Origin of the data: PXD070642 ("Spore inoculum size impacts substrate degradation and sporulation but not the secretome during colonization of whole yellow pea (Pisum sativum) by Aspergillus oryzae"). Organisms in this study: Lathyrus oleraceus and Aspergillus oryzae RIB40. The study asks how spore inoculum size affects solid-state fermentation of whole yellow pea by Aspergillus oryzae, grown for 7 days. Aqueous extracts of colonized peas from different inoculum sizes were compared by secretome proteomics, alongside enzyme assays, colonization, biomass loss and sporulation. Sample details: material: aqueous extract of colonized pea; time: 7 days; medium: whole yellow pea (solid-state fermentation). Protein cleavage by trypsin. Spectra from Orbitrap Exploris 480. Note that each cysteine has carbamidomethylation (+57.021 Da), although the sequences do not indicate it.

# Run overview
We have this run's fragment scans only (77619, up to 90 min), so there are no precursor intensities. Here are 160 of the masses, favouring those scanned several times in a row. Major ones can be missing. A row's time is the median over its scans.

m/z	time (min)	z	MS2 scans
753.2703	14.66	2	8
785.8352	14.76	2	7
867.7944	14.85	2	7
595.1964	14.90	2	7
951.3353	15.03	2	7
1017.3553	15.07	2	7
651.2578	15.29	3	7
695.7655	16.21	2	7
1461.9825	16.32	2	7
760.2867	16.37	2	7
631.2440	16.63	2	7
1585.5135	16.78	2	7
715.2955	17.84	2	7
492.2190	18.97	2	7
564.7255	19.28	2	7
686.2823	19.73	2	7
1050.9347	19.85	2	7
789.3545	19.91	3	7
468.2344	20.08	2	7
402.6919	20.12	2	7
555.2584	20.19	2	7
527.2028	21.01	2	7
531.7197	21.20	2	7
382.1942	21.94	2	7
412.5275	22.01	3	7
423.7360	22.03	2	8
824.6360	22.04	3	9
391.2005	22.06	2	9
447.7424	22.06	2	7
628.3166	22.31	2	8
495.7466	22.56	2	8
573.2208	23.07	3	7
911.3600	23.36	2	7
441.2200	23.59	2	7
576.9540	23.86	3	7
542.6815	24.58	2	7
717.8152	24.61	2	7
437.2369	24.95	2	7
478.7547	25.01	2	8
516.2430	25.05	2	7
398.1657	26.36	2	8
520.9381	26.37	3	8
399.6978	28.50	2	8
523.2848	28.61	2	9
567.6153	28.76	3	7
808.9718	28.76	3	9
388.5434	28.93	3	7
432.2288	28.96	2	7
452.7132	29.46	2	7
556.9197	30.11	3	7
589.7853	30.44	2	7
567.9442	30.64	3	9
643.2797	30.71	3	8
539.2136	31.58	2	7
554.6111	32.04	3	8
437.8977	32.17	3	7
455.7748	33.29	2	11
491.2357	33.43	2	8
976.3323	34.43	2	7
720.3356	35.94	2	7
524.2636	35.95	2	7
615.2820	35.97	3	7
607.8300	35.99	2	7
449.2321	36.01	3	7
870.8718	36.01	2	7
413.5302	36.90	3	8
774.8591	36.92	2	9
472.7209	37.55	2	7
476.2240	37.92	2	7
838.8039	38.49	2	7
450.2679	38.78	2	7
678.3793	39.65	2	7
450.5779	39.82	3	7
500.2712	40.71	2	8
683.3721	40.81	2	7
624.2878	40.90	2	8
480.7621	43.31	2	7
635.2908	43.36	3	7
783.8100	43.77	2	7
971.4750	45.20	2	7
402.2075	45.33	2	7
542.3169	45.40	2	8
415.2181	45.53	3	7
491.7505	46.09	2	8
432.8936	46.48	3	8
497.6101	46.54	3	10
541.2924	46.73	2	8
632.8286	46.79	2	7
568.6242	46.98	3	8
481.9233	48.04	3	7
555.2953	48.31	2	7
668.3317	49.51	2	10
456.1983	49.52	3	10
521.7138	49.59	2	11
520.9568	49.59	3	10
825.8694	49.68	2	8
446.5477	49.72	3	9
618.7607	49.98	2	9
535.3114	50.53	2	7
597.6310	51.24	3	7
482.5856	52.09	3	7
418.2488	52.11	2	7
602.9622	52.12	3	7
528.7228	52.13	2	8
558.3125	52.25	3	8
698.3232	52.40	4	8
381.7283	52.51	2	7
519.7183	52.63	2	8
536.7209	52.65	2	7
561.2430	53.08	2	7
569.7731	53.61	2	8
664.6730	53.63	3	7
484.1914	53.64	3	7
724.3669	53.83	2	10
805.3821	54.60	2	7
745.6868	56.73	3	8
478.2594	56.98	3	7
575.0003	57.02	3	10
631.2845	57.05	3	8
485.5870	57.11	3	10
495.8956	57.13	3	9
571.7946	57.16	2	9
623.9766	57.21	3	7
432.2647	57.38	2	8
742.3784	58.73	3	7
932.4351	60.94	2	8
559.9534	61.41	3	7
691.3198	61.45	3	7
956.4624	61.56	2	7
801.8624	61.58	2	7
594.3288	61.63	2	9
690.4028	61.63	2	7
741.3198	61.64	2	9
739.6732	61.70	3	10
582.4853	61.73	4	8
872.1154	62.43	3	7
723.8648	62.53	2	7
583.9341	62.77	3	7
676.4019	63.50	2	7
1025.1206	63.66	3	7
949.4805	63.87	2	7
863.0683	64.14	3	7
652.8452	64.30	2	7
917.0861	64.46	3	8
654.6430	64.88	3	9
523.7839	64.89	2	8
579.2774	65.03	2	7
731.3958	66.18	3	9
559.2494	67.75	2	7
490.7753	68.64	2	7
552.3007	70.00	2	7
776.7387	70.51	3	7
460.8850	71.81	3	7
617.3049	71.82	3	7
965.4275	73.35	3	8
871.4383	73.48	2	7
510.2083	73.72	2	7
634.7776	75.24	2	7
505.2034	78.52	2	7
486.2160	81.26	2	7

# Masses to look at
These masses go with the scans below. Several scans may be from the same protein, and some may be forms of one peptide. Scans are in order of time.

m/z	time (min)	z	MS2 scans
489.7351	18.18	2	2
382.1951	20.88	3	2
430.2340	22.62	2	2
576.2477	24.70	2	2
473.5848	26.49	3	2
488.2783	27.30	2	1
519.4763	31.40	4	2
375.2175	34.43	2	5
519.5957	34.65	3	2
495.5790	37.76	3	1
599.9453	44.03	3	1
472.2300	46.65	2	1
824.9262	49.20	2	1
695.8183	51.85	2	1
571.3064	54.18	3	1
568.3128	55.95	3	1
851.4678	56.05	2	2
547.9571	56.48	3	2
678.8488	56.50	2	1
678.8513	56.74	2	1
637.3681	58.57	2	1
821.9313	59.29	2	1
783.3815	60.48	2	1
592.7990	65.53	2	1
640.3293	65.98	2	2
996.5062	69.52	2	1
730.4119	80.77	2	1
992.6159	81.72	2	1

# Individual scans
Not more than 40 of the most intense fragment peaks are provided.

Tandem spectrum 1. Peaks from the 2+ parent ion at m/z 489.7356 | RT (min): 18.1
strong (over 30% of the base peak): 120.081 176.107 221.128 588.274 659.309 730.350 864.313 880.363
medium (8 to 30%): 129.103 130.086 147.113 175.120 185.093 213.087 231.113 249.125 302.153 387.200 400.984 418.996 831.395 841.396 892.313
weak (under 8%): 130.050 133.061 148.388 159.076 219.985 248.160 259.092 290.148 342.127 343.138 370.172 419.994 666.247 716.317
Proposed peptide: FTAASNPDR
Confidence: 99%
Other contenders: nothing close
Peak identities:
120.081	imm. F
159.076	int. AS
175.120	y1
185.093	int. PD-CO
213.087	int. PD
221.128	a2
231.113	b2-H2O
249.125	b2
290.148	y2
302.153	b3-H2O
370.172	y3-NH3
387.200	y3
588.274	y5
659.309	y6
730.350	y7
831.395	y8

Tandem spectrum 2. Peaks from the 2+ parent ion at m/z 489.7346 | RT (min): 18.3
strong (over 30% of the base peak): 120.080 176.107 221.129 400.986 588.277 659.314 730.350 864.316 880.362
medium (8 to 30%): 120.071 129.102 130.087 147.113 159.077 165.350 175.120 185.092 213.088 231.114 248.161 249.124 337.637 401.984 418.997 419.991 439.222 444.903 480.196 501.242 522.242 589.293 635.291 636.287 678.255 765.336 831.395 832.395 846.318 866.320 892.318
Same precursor as scan 1 and at about the same time. The peaks in common include that scan's b2, y1, y5, y6, y7 and y8.
Proposed peptide: FTAASNPDR
Confidence: 99%
Other contenders: nothing close
Peak identities:
120.080	imm. F
175.120	y1
221.129	a2
231.114	b2-H2O
249.124	b2
501.242	y4
588.277	y5
659.314	y6
730.350	y7
831.395	y8
832.395	y8 13C

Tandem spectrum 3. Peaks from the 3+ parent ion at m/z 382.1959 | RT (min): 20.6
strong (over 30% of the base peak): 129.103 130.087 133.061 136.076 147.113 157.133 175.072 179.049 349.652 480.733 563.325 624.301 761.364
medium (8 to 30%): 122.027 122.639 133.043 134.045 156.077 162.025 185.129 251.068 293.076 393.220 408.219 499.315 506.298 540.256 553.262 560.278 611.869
Proposed peptide: ALAQHAGSFDK
Confidence: 95%
Other contenders: nothing close
Peak identities:
129.103	y1-H2O
130.087	y1-NH3
147.113	y1
157.133	a2
185.129	b2
480.733	y9^2+
553.262	y5
624.301	y6
761.364	y7

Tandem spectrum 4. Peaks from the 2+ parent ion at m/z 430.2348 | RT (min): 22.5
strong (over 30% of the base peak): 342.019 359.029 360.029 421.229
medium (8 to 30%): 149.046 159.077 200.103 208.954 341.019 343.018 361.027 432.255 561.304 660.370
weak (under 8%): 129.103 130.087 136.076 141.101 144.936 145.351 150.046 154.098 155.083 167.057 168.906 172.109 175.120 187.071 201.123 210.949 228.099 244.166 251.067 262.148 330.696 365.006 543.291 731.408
Proposed peptide: QAVEGLSR
Confidence: 99%
Other contenders: nothing close
Peak identities:
172.109	a2
175.120	y1
200.103	b2
262.148	y2
421.229	parent-H2O^2+
432.255	y4
543.291	y5-H2O
561.304	y5
660.370	y6
731.408	y7

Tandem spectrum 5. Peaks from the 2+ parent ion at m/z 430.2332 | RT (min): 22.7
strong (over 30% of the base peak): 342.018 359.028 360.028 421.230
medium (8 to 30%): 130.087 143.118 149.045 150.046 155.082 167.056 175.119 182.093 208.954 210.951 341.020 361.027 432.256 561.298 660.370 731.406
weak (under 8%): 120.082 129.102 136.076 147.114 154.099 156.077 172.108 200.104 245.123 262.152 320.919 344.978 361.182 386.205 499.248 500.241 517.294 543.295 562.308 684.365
The same precursor as scan 4 and at about the same time. Shared peaks include that scan's b2, y1, y2, y4, y5, y6 and y7.
Proposed peptide: QAVEGLSR
Confidence: 99%
Other contenders: nothing close
Peak identities:
172.108	a2
175.119	y1
182.093	b2-H2O
200.104	b2
245.123	y2-NH3
262.152	y2
421.230	parent-H2O^2+
432.256	y4
543.295	y5-H2O
561.298	y5
660.370	y6
731.406	y7

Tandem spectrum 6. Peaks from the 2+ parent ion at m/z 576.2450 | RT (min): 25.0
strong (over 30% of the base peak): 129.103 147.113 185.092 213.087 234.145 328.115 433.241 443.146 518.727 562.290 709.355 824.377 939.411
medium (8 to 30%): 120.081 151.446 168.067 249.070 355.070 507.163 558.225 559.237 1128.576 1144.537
Proposed peptide: DPDDFEAQSK
Confidence: 99%
Other contenders: nothing close
Peak identities:
120.081	imm. F
129.103	y1-H2O
147.113	y1
185.092	a2
213.087	b2
234.145	y2
328.115	b3
433.241	y4
443.146	b4
518.727	y9^2+
562.290	y5
709.355	y6
824.377	y7
939.411	y8

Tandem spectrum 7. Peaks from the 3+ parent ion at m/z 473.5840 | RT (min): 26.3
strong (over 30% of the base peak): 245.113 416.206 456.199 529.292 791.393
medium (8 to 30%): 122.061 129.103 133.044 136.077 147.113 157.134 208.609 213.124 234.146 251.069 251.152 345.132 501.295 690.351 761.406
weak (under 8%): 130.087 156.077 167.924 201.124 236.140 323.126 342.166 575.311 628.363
Proposed peptide: RVCIVTDQNVSK
Confidence: 99%
Other contenders: nothing close
Peak identities:
129.103	y1-H2O
130.087	y1-NH3
133.044	imm. C(cam)
147.113	y1
208.609	b3^2+
234.146	y2
416.206	b3
501.295	a4
529.292	b4
575.311	y5
628.363	b5
690.351	y6
791.393	y7

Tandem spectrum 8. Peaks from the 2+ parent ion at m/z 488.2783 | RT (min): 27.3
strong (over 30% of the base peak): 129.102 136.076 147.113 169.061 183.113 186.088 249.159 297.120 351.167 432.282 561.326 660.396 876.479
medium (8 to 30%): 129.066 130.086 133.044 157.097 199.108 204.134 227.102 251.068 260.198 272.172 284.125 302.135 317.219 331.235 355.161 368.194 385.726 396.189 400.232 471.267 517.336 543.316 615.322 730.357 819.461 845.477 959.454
Proposed peptide: VGSNTSIIGK
Confidence: 99%
Other contenders: nothing close
Peak identities:
129.102	a2
130.086	y1-NH3
147.113	y1
157.097	b2
204.134	y2
317.219	y3
517.336	y5
819.461	y8
876.479	y9
Apparently also in the isolation window: EGQVETALK, charge 2, m/z 487.76; its peaks: y2 260.198, y3 331.235, y4 432.282, y5 561.326, y6 660.396, y8 845.477

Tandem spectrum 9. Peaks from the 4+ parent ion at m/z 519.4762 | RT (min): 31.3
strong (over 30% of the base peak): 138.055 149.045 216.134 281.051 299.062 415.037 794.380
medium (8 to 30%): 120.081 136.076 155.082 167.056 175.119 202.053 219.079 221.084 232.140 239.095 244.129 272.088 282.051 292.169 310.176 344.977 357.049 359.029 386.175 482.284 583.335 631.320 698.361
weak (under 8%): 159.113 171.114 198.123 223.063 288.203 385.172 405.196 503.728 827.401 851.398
Proposed peptide: AM[Oxidation]LFGHSDSNGDEDTGHLR
Confidence: 90%
Other contenders: nothing close
Peak identities:
120.081	imm. F
155.082	b2-CH4SO
175.119	y1
219.079	b2
288.203	y2
292.169	y5^2+
405.196	y7-H2O^2+
482.284	y4
583.335	y5
698.361	y6
827.401	y7

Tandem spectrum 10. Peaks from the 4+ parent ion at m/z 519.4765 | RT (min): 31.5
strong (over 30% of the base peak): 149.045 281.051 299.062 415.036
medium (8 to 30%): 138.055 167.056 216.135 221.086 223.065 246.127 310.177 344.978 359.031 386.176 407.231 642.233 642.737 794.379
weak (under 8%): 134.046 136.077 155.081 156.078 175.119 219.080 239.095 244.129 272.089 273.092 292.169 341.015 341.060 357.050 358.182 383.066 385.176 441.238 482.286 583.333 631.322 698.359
The same precursor as scan 9 and at about the same time. Shared peaks include that scan's b2, y1, y4, y5, y5^2+ and y6.
Proposed peptide: AM[Oxidation]LFGHSDSNGDEDTGHLR
Confidence: 90%
Other contenders: nothing close
Peak identities:
155.081	b2-CH4SO
175.119	y1
219.080	b2
292.169	y5^2+
482.286	y4
583.333	y5
698.359	y6

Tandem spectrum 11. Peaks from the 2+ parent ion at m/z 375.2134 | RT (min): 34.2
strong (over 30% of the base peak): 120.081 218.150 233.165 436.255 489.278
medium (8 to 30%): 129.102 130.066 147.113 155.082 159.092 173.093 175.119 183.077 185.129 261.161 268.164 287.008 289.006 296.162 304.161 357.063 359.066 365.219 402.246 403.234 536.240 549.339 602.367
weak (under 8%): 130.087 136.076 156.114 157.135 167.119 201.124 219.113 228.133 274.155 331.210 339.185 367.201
Proposed peptide: EAIAFAK
Confidence: 99%
Other contenders: nothing close
Peak identities:
120.081	imm. F
129.102	y1-H2O
130.087	y1-NH3
147.113	y1
157.135	int. AI-CO
173.093	a2
183.077	b2-H2O
185.129	int. AI
201.124	y2-NH3
218.150	y2
219.113	int. AF
296.162	b3-H2O
365.219	y3
367.201	b4-H2O
403.234	int. AIAF
436.255	y4
549.339	y5

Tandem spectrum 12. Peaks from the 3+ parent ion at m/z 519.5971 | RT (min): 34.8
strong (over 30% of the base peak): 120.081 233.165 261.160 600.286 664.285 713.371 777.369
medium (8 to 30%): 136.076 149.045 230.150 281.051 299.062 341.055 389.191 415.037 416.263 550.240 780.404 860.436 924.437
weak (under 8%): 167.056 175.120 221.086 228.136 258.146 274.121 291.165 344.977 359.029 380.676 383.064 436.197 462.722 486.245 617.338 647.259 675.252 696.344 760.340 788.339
Proposed peptide: KPLYSTDDGYAVAR via the M+1 peak
Confidence: 30%
Other contenders: nothing close
Peak identities:
136.076	imm. Y
175.120	y1
416.263	y4

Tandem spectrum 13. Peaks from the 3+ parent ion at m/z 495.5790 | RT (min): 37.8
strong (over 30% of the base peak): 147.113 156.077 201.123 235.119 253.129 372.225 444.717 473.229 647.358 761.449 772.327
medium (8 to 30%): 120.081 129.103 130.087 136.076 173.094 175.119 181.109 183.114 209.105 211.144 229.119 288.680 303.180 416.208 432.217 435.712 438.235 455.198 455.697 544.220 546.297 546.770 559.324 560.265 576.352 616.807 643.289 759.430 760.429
Proposed peptide: HAGYDVEHPIIPH
Confidence: 99%
Other contenders: nothing close
Peak identities:
136.076	imm. Y
156.077	y1
181.109	a2
209.105	b2
235.119	y2-H2O
253.129	y2
288.680	y5^2+
455.198	b8^2+
455.697	b8^2+ 13C
544.220	b5
560.265	b10^2+
576.352	y5
616.807	b11^2+
643.289	b6
772.327	b7

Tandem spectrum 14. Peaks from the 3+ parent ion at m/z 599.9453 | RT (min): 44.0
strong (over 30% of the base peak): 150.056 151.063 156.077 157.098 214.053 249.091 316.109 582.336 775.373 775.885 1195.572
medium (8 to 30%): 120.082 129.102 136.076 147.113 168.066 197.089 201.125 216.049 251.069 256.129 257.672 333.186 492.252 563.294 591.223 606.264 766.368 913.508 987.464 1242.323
Proposed peptide: TM[Oxidation]PSAVHASSGLDVLCH
Confidence: 90%
Other contenders: nothing close
Peak identities:
156.077	y1
249.091	b2
256.129	int. PSA
316.109	y2
563.294	int. PSAVHA
766.368	y15-H2O^2+
775.373	y15^2+
987.464	y9
1195.572	y11

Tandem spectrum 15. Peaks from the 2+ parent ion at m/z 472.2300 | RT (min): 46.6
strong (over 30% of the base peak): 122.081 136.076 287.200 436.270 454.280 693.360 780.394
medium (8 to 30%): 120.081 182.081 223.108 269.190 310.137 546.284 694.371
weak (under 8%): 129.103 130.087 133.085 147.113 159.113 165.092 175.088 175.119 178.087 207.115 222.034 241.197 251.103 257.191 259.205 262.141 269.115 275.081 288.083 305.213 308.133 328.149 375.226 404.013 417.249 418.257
Proposed peptide: YSFEELR
Confidence: 85%
Other contenders: nothing close
Peak identities:
120.081	imm. F
136.076	imm. Y
175.119	y1
223.108	a2
251.103	b2
417.249	y3
546.284	y4
693.360	y5
780.394	y6

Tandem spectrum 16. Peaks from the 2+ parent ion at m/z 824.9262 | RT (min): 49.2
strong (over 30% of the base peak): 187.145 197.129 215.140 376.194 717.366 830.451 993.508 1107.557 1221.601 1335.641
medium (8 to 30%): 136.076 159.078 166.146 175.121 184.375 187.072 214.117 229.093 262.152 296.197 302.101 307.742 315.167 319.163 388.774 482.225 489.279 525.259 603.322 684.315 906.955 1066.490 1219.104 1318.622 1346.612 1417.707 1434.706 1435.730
Proposed peptide: ITVNNNYLNNLNSR
Confidence: 99%
Other contenders: nothing close
Peak identities:
136.076	imm. Y
175.121	y1
187.145	a2
197.129	b2-H2O
214.117	int. VN
215.140	b2
229.093	int. NN
262.152	y2
296.197	b3-H2O
315.167	int. TVN
376.194	y3
489.279	y4
603.322	y5
717.366	y6
830.451	y7
993.508	y8
1107.557	y9
1221.601	y10
1318.622	y11-NH3
1335.641	y11
1434.706	y12

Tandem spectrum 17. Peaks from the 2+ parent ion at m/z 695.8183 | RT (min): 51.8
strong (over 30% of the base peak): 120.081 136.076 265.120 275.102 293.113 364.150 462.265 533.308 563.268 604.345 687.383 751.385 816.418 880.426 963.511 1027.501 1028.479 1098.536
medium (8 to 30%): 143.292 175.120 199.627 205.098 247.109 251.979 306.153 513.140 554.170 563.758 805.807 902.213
Proposed peptide: EYAFEM[Oxidation]AASSIR
Confidence: 99%
Other contenders: nothing close
Peak identities:
120.081	imm. F
136.076	imm. Y
175.120	y1
265.120	a2
275.102	b2-H2O
293.113	b2
364.150	b3
462.265	y4
533.308	y5
604.345	y6
687.383	y7-CH4SO
751.385	y7
880.426	y8
1027.501	y9
1098.536	y10

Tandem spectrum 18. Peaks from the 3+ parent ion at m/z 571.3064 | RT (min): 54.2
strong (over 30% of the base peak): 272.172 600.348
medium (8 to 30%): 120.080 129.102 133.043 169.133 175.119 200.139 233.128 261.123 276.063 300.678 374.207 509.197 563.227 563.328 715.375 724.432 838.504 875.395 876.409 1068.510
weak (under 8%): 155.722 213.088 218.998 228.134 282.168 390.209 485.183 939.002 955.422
Proposed peptide: NLKPTLGICDPLNTR
Confidence: 99%
Other contenders: nothing close
Peak identities:
133.043	imm. C(cam)
175.119	y1
200.139	a2
228.134	b2
300.678	y5^2+
390.209	y3
600.348	y5
715.375	y6
724.432	b7
875.395	y7

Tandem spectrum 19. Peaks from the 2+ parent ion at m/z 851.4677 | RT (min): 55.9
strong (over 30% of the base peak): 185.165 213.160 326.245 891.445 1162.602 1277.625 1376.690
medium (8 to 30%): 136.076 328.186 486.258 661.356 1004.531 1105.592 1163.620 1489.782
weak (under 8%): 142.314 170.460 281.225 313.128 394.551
Proposed peptide: IVIVDGTITETADQVK
Confidence: 99%
Other contenders: nothing close
Peak identities:
185.165	a2
213.160	b2
326.245	b3
328.186	int. IVD
661.356	y6
891.445	y8
1004.531	y9
1162.602	y11
1277.625	y12
1376.690	y13
1489.782	y14

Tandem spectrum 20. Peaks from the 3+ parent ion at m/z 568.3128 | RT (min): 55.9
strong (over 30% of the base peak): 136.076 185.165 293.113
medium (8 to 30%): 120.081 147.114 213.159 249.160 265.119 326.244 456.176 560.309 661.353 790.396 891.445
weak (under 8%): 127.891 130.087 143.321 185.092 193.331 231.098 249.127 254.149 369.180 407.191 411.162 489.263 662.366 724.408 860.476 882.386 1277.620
Proposed peptide: IVIVDGTITETADQVK via the M+1 peak
Confidence: 99%
Other contenders: nothing close
Peak identities:
130.087	y1-NH3
147.114	y1
185.165	a2
213.159	b2
326.244	b3
489.263	y4
560.309	y5
661.353	y6
790.396	y7
891.445	y8
1277.620	y12

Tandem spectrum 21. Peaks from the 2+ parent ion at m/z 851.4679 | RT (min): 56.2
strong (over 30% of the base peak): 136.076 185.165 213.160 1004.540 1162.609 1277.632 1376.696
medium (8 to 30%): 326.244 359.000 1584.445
The same precursor as scan 19 and at about the same time. Shared peaks include scan 19's b2, b3, y9, y11, y12 and y13.
Proposed peptide: IVIVDGTITETADQVK
Confidence: 90%
Other contenders: nothing close
Peak identities:
185.165	a2
213.160	b2
326.244	b3
1004.540	y9
1162.609	y11
1277.632	y12
1376.696	y13

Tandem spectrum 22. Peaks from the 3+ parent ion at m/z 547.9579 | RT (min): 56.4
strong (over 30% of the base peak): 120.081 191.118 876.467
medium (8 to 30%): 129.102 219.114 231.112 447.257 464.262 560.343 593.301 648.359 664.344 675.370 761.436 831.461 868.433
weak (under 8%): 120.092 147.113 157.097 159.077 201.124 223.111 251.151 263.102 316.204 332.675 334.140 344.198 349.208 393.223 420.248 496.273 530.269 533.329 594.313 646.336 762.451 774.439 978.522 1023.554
Proposed peptide: HLAAAEAFGVDISNVK
Confidence: 99%
Other contenders: nothing close
Peak identities:
120.081	imm. F
129.102	y1-H2O
147.113	y1
157.097	int. GV
201.124	int. IS
251.151	b2
332.675	b7^2+
393.223	b4
447.257	y4
464.262	b5
560.343	y5
593.301	b6
646.336	b7-H2O
664.344	b7
675.370	y6
774.439	y7
831.461	y8
868.433	b9
978.522	y9
Apparently also in the isolation window: AFDLDLATTK, charge 2, m/z 547.79; its peaks: b2 219.114, b3 334.140, y3 349.208, y4 420.248, y5 533.329, y6 648.359, y8 876.467

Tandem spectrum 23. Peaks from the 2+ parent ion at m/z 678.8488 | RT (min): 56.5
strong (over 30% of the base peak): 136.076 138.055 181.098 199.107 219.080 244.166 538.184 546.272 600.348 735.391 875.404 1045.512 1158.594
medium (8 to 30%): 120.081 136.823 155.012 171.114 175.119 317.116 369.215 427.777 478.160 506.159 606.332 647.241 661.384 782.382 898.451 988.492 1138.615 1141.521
Relative to scan 18, the neutral mass is about 355.21 Da lighter. Shared peaks include that scan's y1, y5 and y7. Shifted by that mass: scan 18's b7 to 369.215 (b4 here).
Proposed peptide: PTLGICDPLNTR
Confidence: 99%
Other contenders: nothing close
Peak identities:
171.114	a2
175.119	y1
181.098	b2-H2O
199.107	b2
369.215	b4
600.348	y5
875.404	y7
988.492	y8
1045.512	y9
1158.594	y10

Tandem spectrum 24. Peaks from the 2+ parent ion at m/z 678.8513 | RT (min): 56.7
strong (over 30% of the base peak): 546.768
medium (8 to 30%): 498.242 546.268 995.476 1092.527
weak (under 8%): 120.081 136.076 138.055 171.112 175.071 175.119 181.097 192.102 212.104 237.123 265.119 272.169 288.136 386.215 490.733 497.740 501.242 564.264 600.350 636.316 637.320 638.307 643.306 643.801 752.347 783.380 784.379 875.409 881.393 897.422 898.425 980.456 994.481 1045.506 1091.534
The same precursor as scan 23 and at about the same time. Shared peaks include scan 23's y1, y5, y7 and y9.
Proposed peptide: PTLGICDPLNTR
Confidence: 70%
Other contenders: nothing close
Peak identities:
171.112	a2
175.119	y1
181.097	b2-H2O
600.350	y5
875.409	y7
1045.506	y9

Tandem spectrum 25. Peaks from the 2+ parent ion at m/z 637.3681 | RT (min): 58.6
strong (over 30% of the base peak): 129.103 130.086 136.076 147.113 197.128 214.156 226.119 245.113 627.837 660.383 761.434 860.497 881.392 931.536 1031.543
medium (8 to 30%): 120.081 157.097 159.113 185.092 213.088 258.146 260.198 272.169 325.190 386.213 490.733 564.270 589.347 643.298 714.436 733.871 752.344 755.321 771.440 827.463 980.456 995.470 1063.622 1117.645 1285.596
Proposed peptide: GVSVAVTAPAVFR
Confidence: 99%
Other contenders: nothing close
Peak identities:
120.081	imm. F
129.103	a2
157.097	b2
226.119	b3-H2O
258.146	int. SVA
325.190	b4-H2O
589.347	y5
660.383	y6
761.434	y7
860.497	y8
931.536	y9
1117.645	y11

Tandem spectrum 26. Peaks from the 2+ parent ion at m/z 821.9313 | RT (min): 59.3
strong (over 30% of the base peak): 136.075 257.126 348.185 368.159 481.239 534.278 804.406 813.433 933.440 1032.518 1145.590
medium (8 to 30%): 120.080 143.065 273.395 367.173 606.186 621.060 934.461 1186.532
Proposed peptide: QGAQLLVEGNVWSGGK
Confidence: 90%
Other contenders: nothing close
Peak identities:
257.126	b3
348.185	y4
367.173	b4-H2O
368.159	b4-NH3
481.239	b5-NH3
804.406	y8
813.433	parent-NH3^2+
933.440	y9
1032.518	y10
1145.590	y11

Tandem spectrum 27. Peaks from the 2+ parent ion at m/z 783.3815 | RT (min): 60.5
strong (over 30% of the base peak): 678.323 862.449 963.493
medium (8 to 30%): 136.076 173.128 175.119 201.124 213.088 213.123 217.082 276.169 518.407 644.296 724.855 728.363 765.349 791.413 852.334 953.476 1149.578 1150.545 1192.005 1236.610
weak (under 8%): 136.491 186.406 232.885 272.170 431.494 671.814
Proposed peptide: SLESWTAIPYNER
Confidence: 99%
Other contenders: nothing close
Peak identities:
136.076	imm. Y
173.128	a2
175.119	y1
201.124	b2
217.082	int. ES
678.323	y5
791.413	y6
862.449	y7
963.493	y8
1149.578	y9
1236.610	y10

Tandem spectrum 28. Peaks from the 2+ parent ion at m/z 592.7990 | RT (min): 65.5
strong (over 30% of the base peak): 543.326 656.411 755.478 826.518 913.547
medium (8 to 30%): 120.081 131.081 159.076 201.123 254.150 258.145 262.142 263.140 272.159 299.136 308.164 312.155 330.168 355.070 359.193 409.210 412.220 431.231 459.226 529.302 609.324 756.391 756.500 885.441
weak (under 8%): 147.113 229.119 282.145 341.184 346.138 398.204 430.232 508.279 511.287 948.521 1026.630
Proposed peptide: EGIEFTVFDK
Confidence: 90%
Other contenders: nothing close
Peak identities:
120.081	imm. F
147.113	y1
159.076	a2
262.142	y2
272.159	a3
282.145	b3-H2O
409.210	y3
508.279	y4
609.324	y5
756.391	y6
885.441	y7
Apparently also in the isolation window: SAISAVLPALSR, charge 2, m/z 592.85; its peaks: b4 359.193, b5 430.232, b6 529.302, y5 543.326, y6 656.411, y7 755.478, y8 826.518, y9 913.547, y10 1026.630

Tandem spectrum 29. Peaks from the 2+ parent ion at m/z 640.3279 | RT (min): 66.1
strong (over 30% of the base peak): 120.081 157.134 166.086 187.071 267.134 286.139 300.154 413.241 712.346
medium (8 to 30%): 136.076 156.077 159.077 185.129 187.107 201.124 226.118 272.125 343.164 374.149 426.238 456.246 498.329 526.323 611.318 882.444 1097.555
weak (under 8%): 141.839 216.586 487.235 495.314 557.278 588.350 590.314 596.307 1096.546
Proposed peptide: DAVVGTAGQTLTF
Confidence: 75%
Other contenders: nothing close
Peak identities:
120.081	imm. F
159.077	a2
166.086	y1
187.071	b2
267.134	y2
286.139	b3
596.307	b7-H2O
882.444	b10-H2O
1096.546	b12-H2O
1097.555	b12-NH3

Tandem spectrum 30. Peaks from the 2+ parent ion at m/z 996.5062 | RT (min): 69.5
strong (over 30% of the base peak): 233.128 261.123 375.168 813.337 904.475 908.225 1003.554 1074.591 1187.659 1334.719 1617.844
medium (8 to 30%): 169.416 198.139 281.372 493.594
Proposed peptide: PYNPDAFLAVGGGSVIDTAK
Confidence: 90%
Other contenders: nothing close
Peak identities:
233.128	a2
261.123	b2
375.168	b3
904.475	y10
1003.554	y11
1074.591	y12
1187.659	y13
1334.719	y14
1617.844	y17

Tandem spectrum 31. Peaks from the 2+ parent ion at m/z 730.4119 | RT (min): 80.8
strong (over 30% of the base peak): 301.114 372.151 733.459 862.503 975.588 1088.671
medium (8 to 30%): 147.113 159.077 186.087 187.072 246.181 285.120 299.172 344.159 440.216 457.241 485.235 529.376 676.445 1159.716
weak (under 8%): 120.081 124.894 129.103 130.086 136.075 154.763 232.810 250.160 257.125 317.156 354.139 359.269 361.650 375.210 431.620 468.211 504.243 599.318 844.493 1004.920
Proposed peptide: DANAILEGFGLLVK
Confidence: 99%
Other contenders: nothing close
Peak identities:
120.081	imm. F
129.103	y1-H2O
130.086	y1-NH3
147.113	y1
159.077	a2
186.087	int. AN
187.072	b2
246.181	y2
257.125	int. ANA
299.172	int. NAI
301.114	b3
344.159	a4
354.139	b4-H2O
359.269	y3
372.151	b4
457.241	a5
468.211	b5-NH3
485.235	b5
529.376	y5
676.445	y6
733.459	y7
844.493	y8-H2O
862.503	y8
975.588	y9
1088.671	y10
1159.716	y11

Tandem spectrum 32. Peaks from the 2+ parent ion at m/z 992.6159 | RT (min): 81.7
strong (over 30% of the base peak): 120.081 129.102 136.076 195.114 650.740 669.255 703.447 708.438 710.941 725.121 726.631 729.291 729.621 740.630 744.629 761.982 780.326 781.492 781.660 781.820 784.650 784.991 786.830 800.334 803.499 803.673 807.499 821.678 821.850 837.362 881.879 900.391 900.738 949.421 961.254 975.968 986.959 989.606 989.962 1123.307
Proposed peptide: not identified

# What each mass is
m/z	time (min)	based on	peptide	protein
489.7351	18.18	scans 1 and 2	FTAASNPDR	hydroxyacid-oxoacid transhydrogenase (Q2ULW4)
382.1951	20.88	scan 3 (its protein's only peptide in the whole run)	ALAQHAGSFDK	DNA, SC011 (Q2U077) (rests on one peptide)
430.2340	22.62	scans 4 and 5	QAVEGLSR	hydroxyacid-oxoacid transhydrogenase (Q2ULW4)
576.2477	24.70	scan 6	DPDDFEAQSK	hydroxyacid-oxoacid transhydrogenase (Q2ULW4)
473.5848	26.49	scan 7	RVCIVTDQNVSK	hydroxyacid-oxoacid transhydrogenase (Q2ULW4)
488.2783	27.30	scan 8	VGSNTSIIGK	plyA
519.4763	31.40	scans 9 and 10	AM[Oxidation]LFGHSDSNGDEDTGHLR	plyA
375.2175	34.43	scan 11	EAIAFAK	hydroxyacid-oxoacid transhydrogenase (Q2ULW4)
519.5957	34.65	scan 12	KPLYSTDDGYAVAR via the M+1 peak (only a guess)	plyA, if the peptide is right
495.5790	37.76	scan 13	HAGYDVEHPIIPH	hydroxyacid-oxoacid transhydrogenase (Q2ULW4)
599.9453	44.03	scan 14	TM[Oxidation]PSAVHASSGLDVLCH	hydroxyacid-oxoacid transhydrogenase (Q2ULW4)
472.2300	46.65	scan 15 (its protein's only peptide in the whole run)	YSFEELR	DNA, SC003 (Q2UJQ9) (rests on one peptide)
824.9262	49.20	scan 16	ITVNNNYLNNLNSR	plyA
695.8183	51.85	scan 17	EYAFEM[Oxidation]AASSIR	hydroxyacid-oxoacid transhydrogenase (Q2ULW4)
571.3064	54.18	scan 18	NLKPTLGICDPLNTR	hydroxyacid-oxoacid transhydrogenase (Q2ULW4)
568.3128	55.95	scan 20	IVIVDGTITETADQVK via the M+1 peak	plyA
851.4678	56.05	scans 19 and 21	IVIVDGTITETADQVK	plyA
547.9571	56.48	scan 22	HLAAAEAFGVDISNVK	hydroxyacid-oxoacid transhydrogenase (Q2ULW4)
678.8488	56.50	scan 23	PTLGICDPLNTR	hydroxyacid-oxoacid transhydrogenase (Q2ULW4)
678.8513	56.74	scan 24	PTLGICDPLNTR (uncertain)	hydroxyacid-oxoacid transhydrogenase (Q2ULW4), if the peptide is right
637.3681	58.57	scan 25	GVSVAVTAPAVFR	hydroxyacid-oxoacid transhydrogenase (Q2ULW4)
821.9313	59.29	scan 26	QGAQLLVEGNVWSGGK	plyA
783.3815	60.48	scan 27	SLESWTAIPYNER	hydroxyacid-oxoacid transhydrogenase (Q2ULW4)
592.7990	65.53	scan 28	EGIEFTVFDK	hydroxyacid-oxoacid transhydrogenase (Q2ULW4)
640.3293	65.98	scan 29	DAVVGTAGQTLTF (uncertain)	plyA, if the peptide is right
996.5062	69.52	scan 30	PYNPDAFLAVGGGSVIDTAK	hydroxyacid-oxoacid transhydrogenase (Q2ULW4)
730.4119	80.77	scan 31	DANAILEGFGLLVK	plyA
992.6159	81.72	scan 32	unassigned	-

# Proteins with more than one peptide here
- Scans 1, 2, 4, 5, 6, 7, 11, 13, 14, 17, 18, 22, 23, 25, 27, 28 and 30: 15 peptides of hydroxyacid-oxoacid transhydrogenase (AO090003000243, Q2ULW4). These scans cover residues 67-78, 98-109, 115-132, 146-172, 240-284, 325-334 and 370-420 of its 497 residues. Scan 24 may belong here too.
- Scans 8, 9, 10, 16, 19, 20, 21, 26 and 31: 6 peptides of Probable pectate lyase A (plyA, Q2U8R6). These scans cover residues 74-113, 188-220 and 247-262 of its 321 residues. Scans 12 and 29 may belong here too.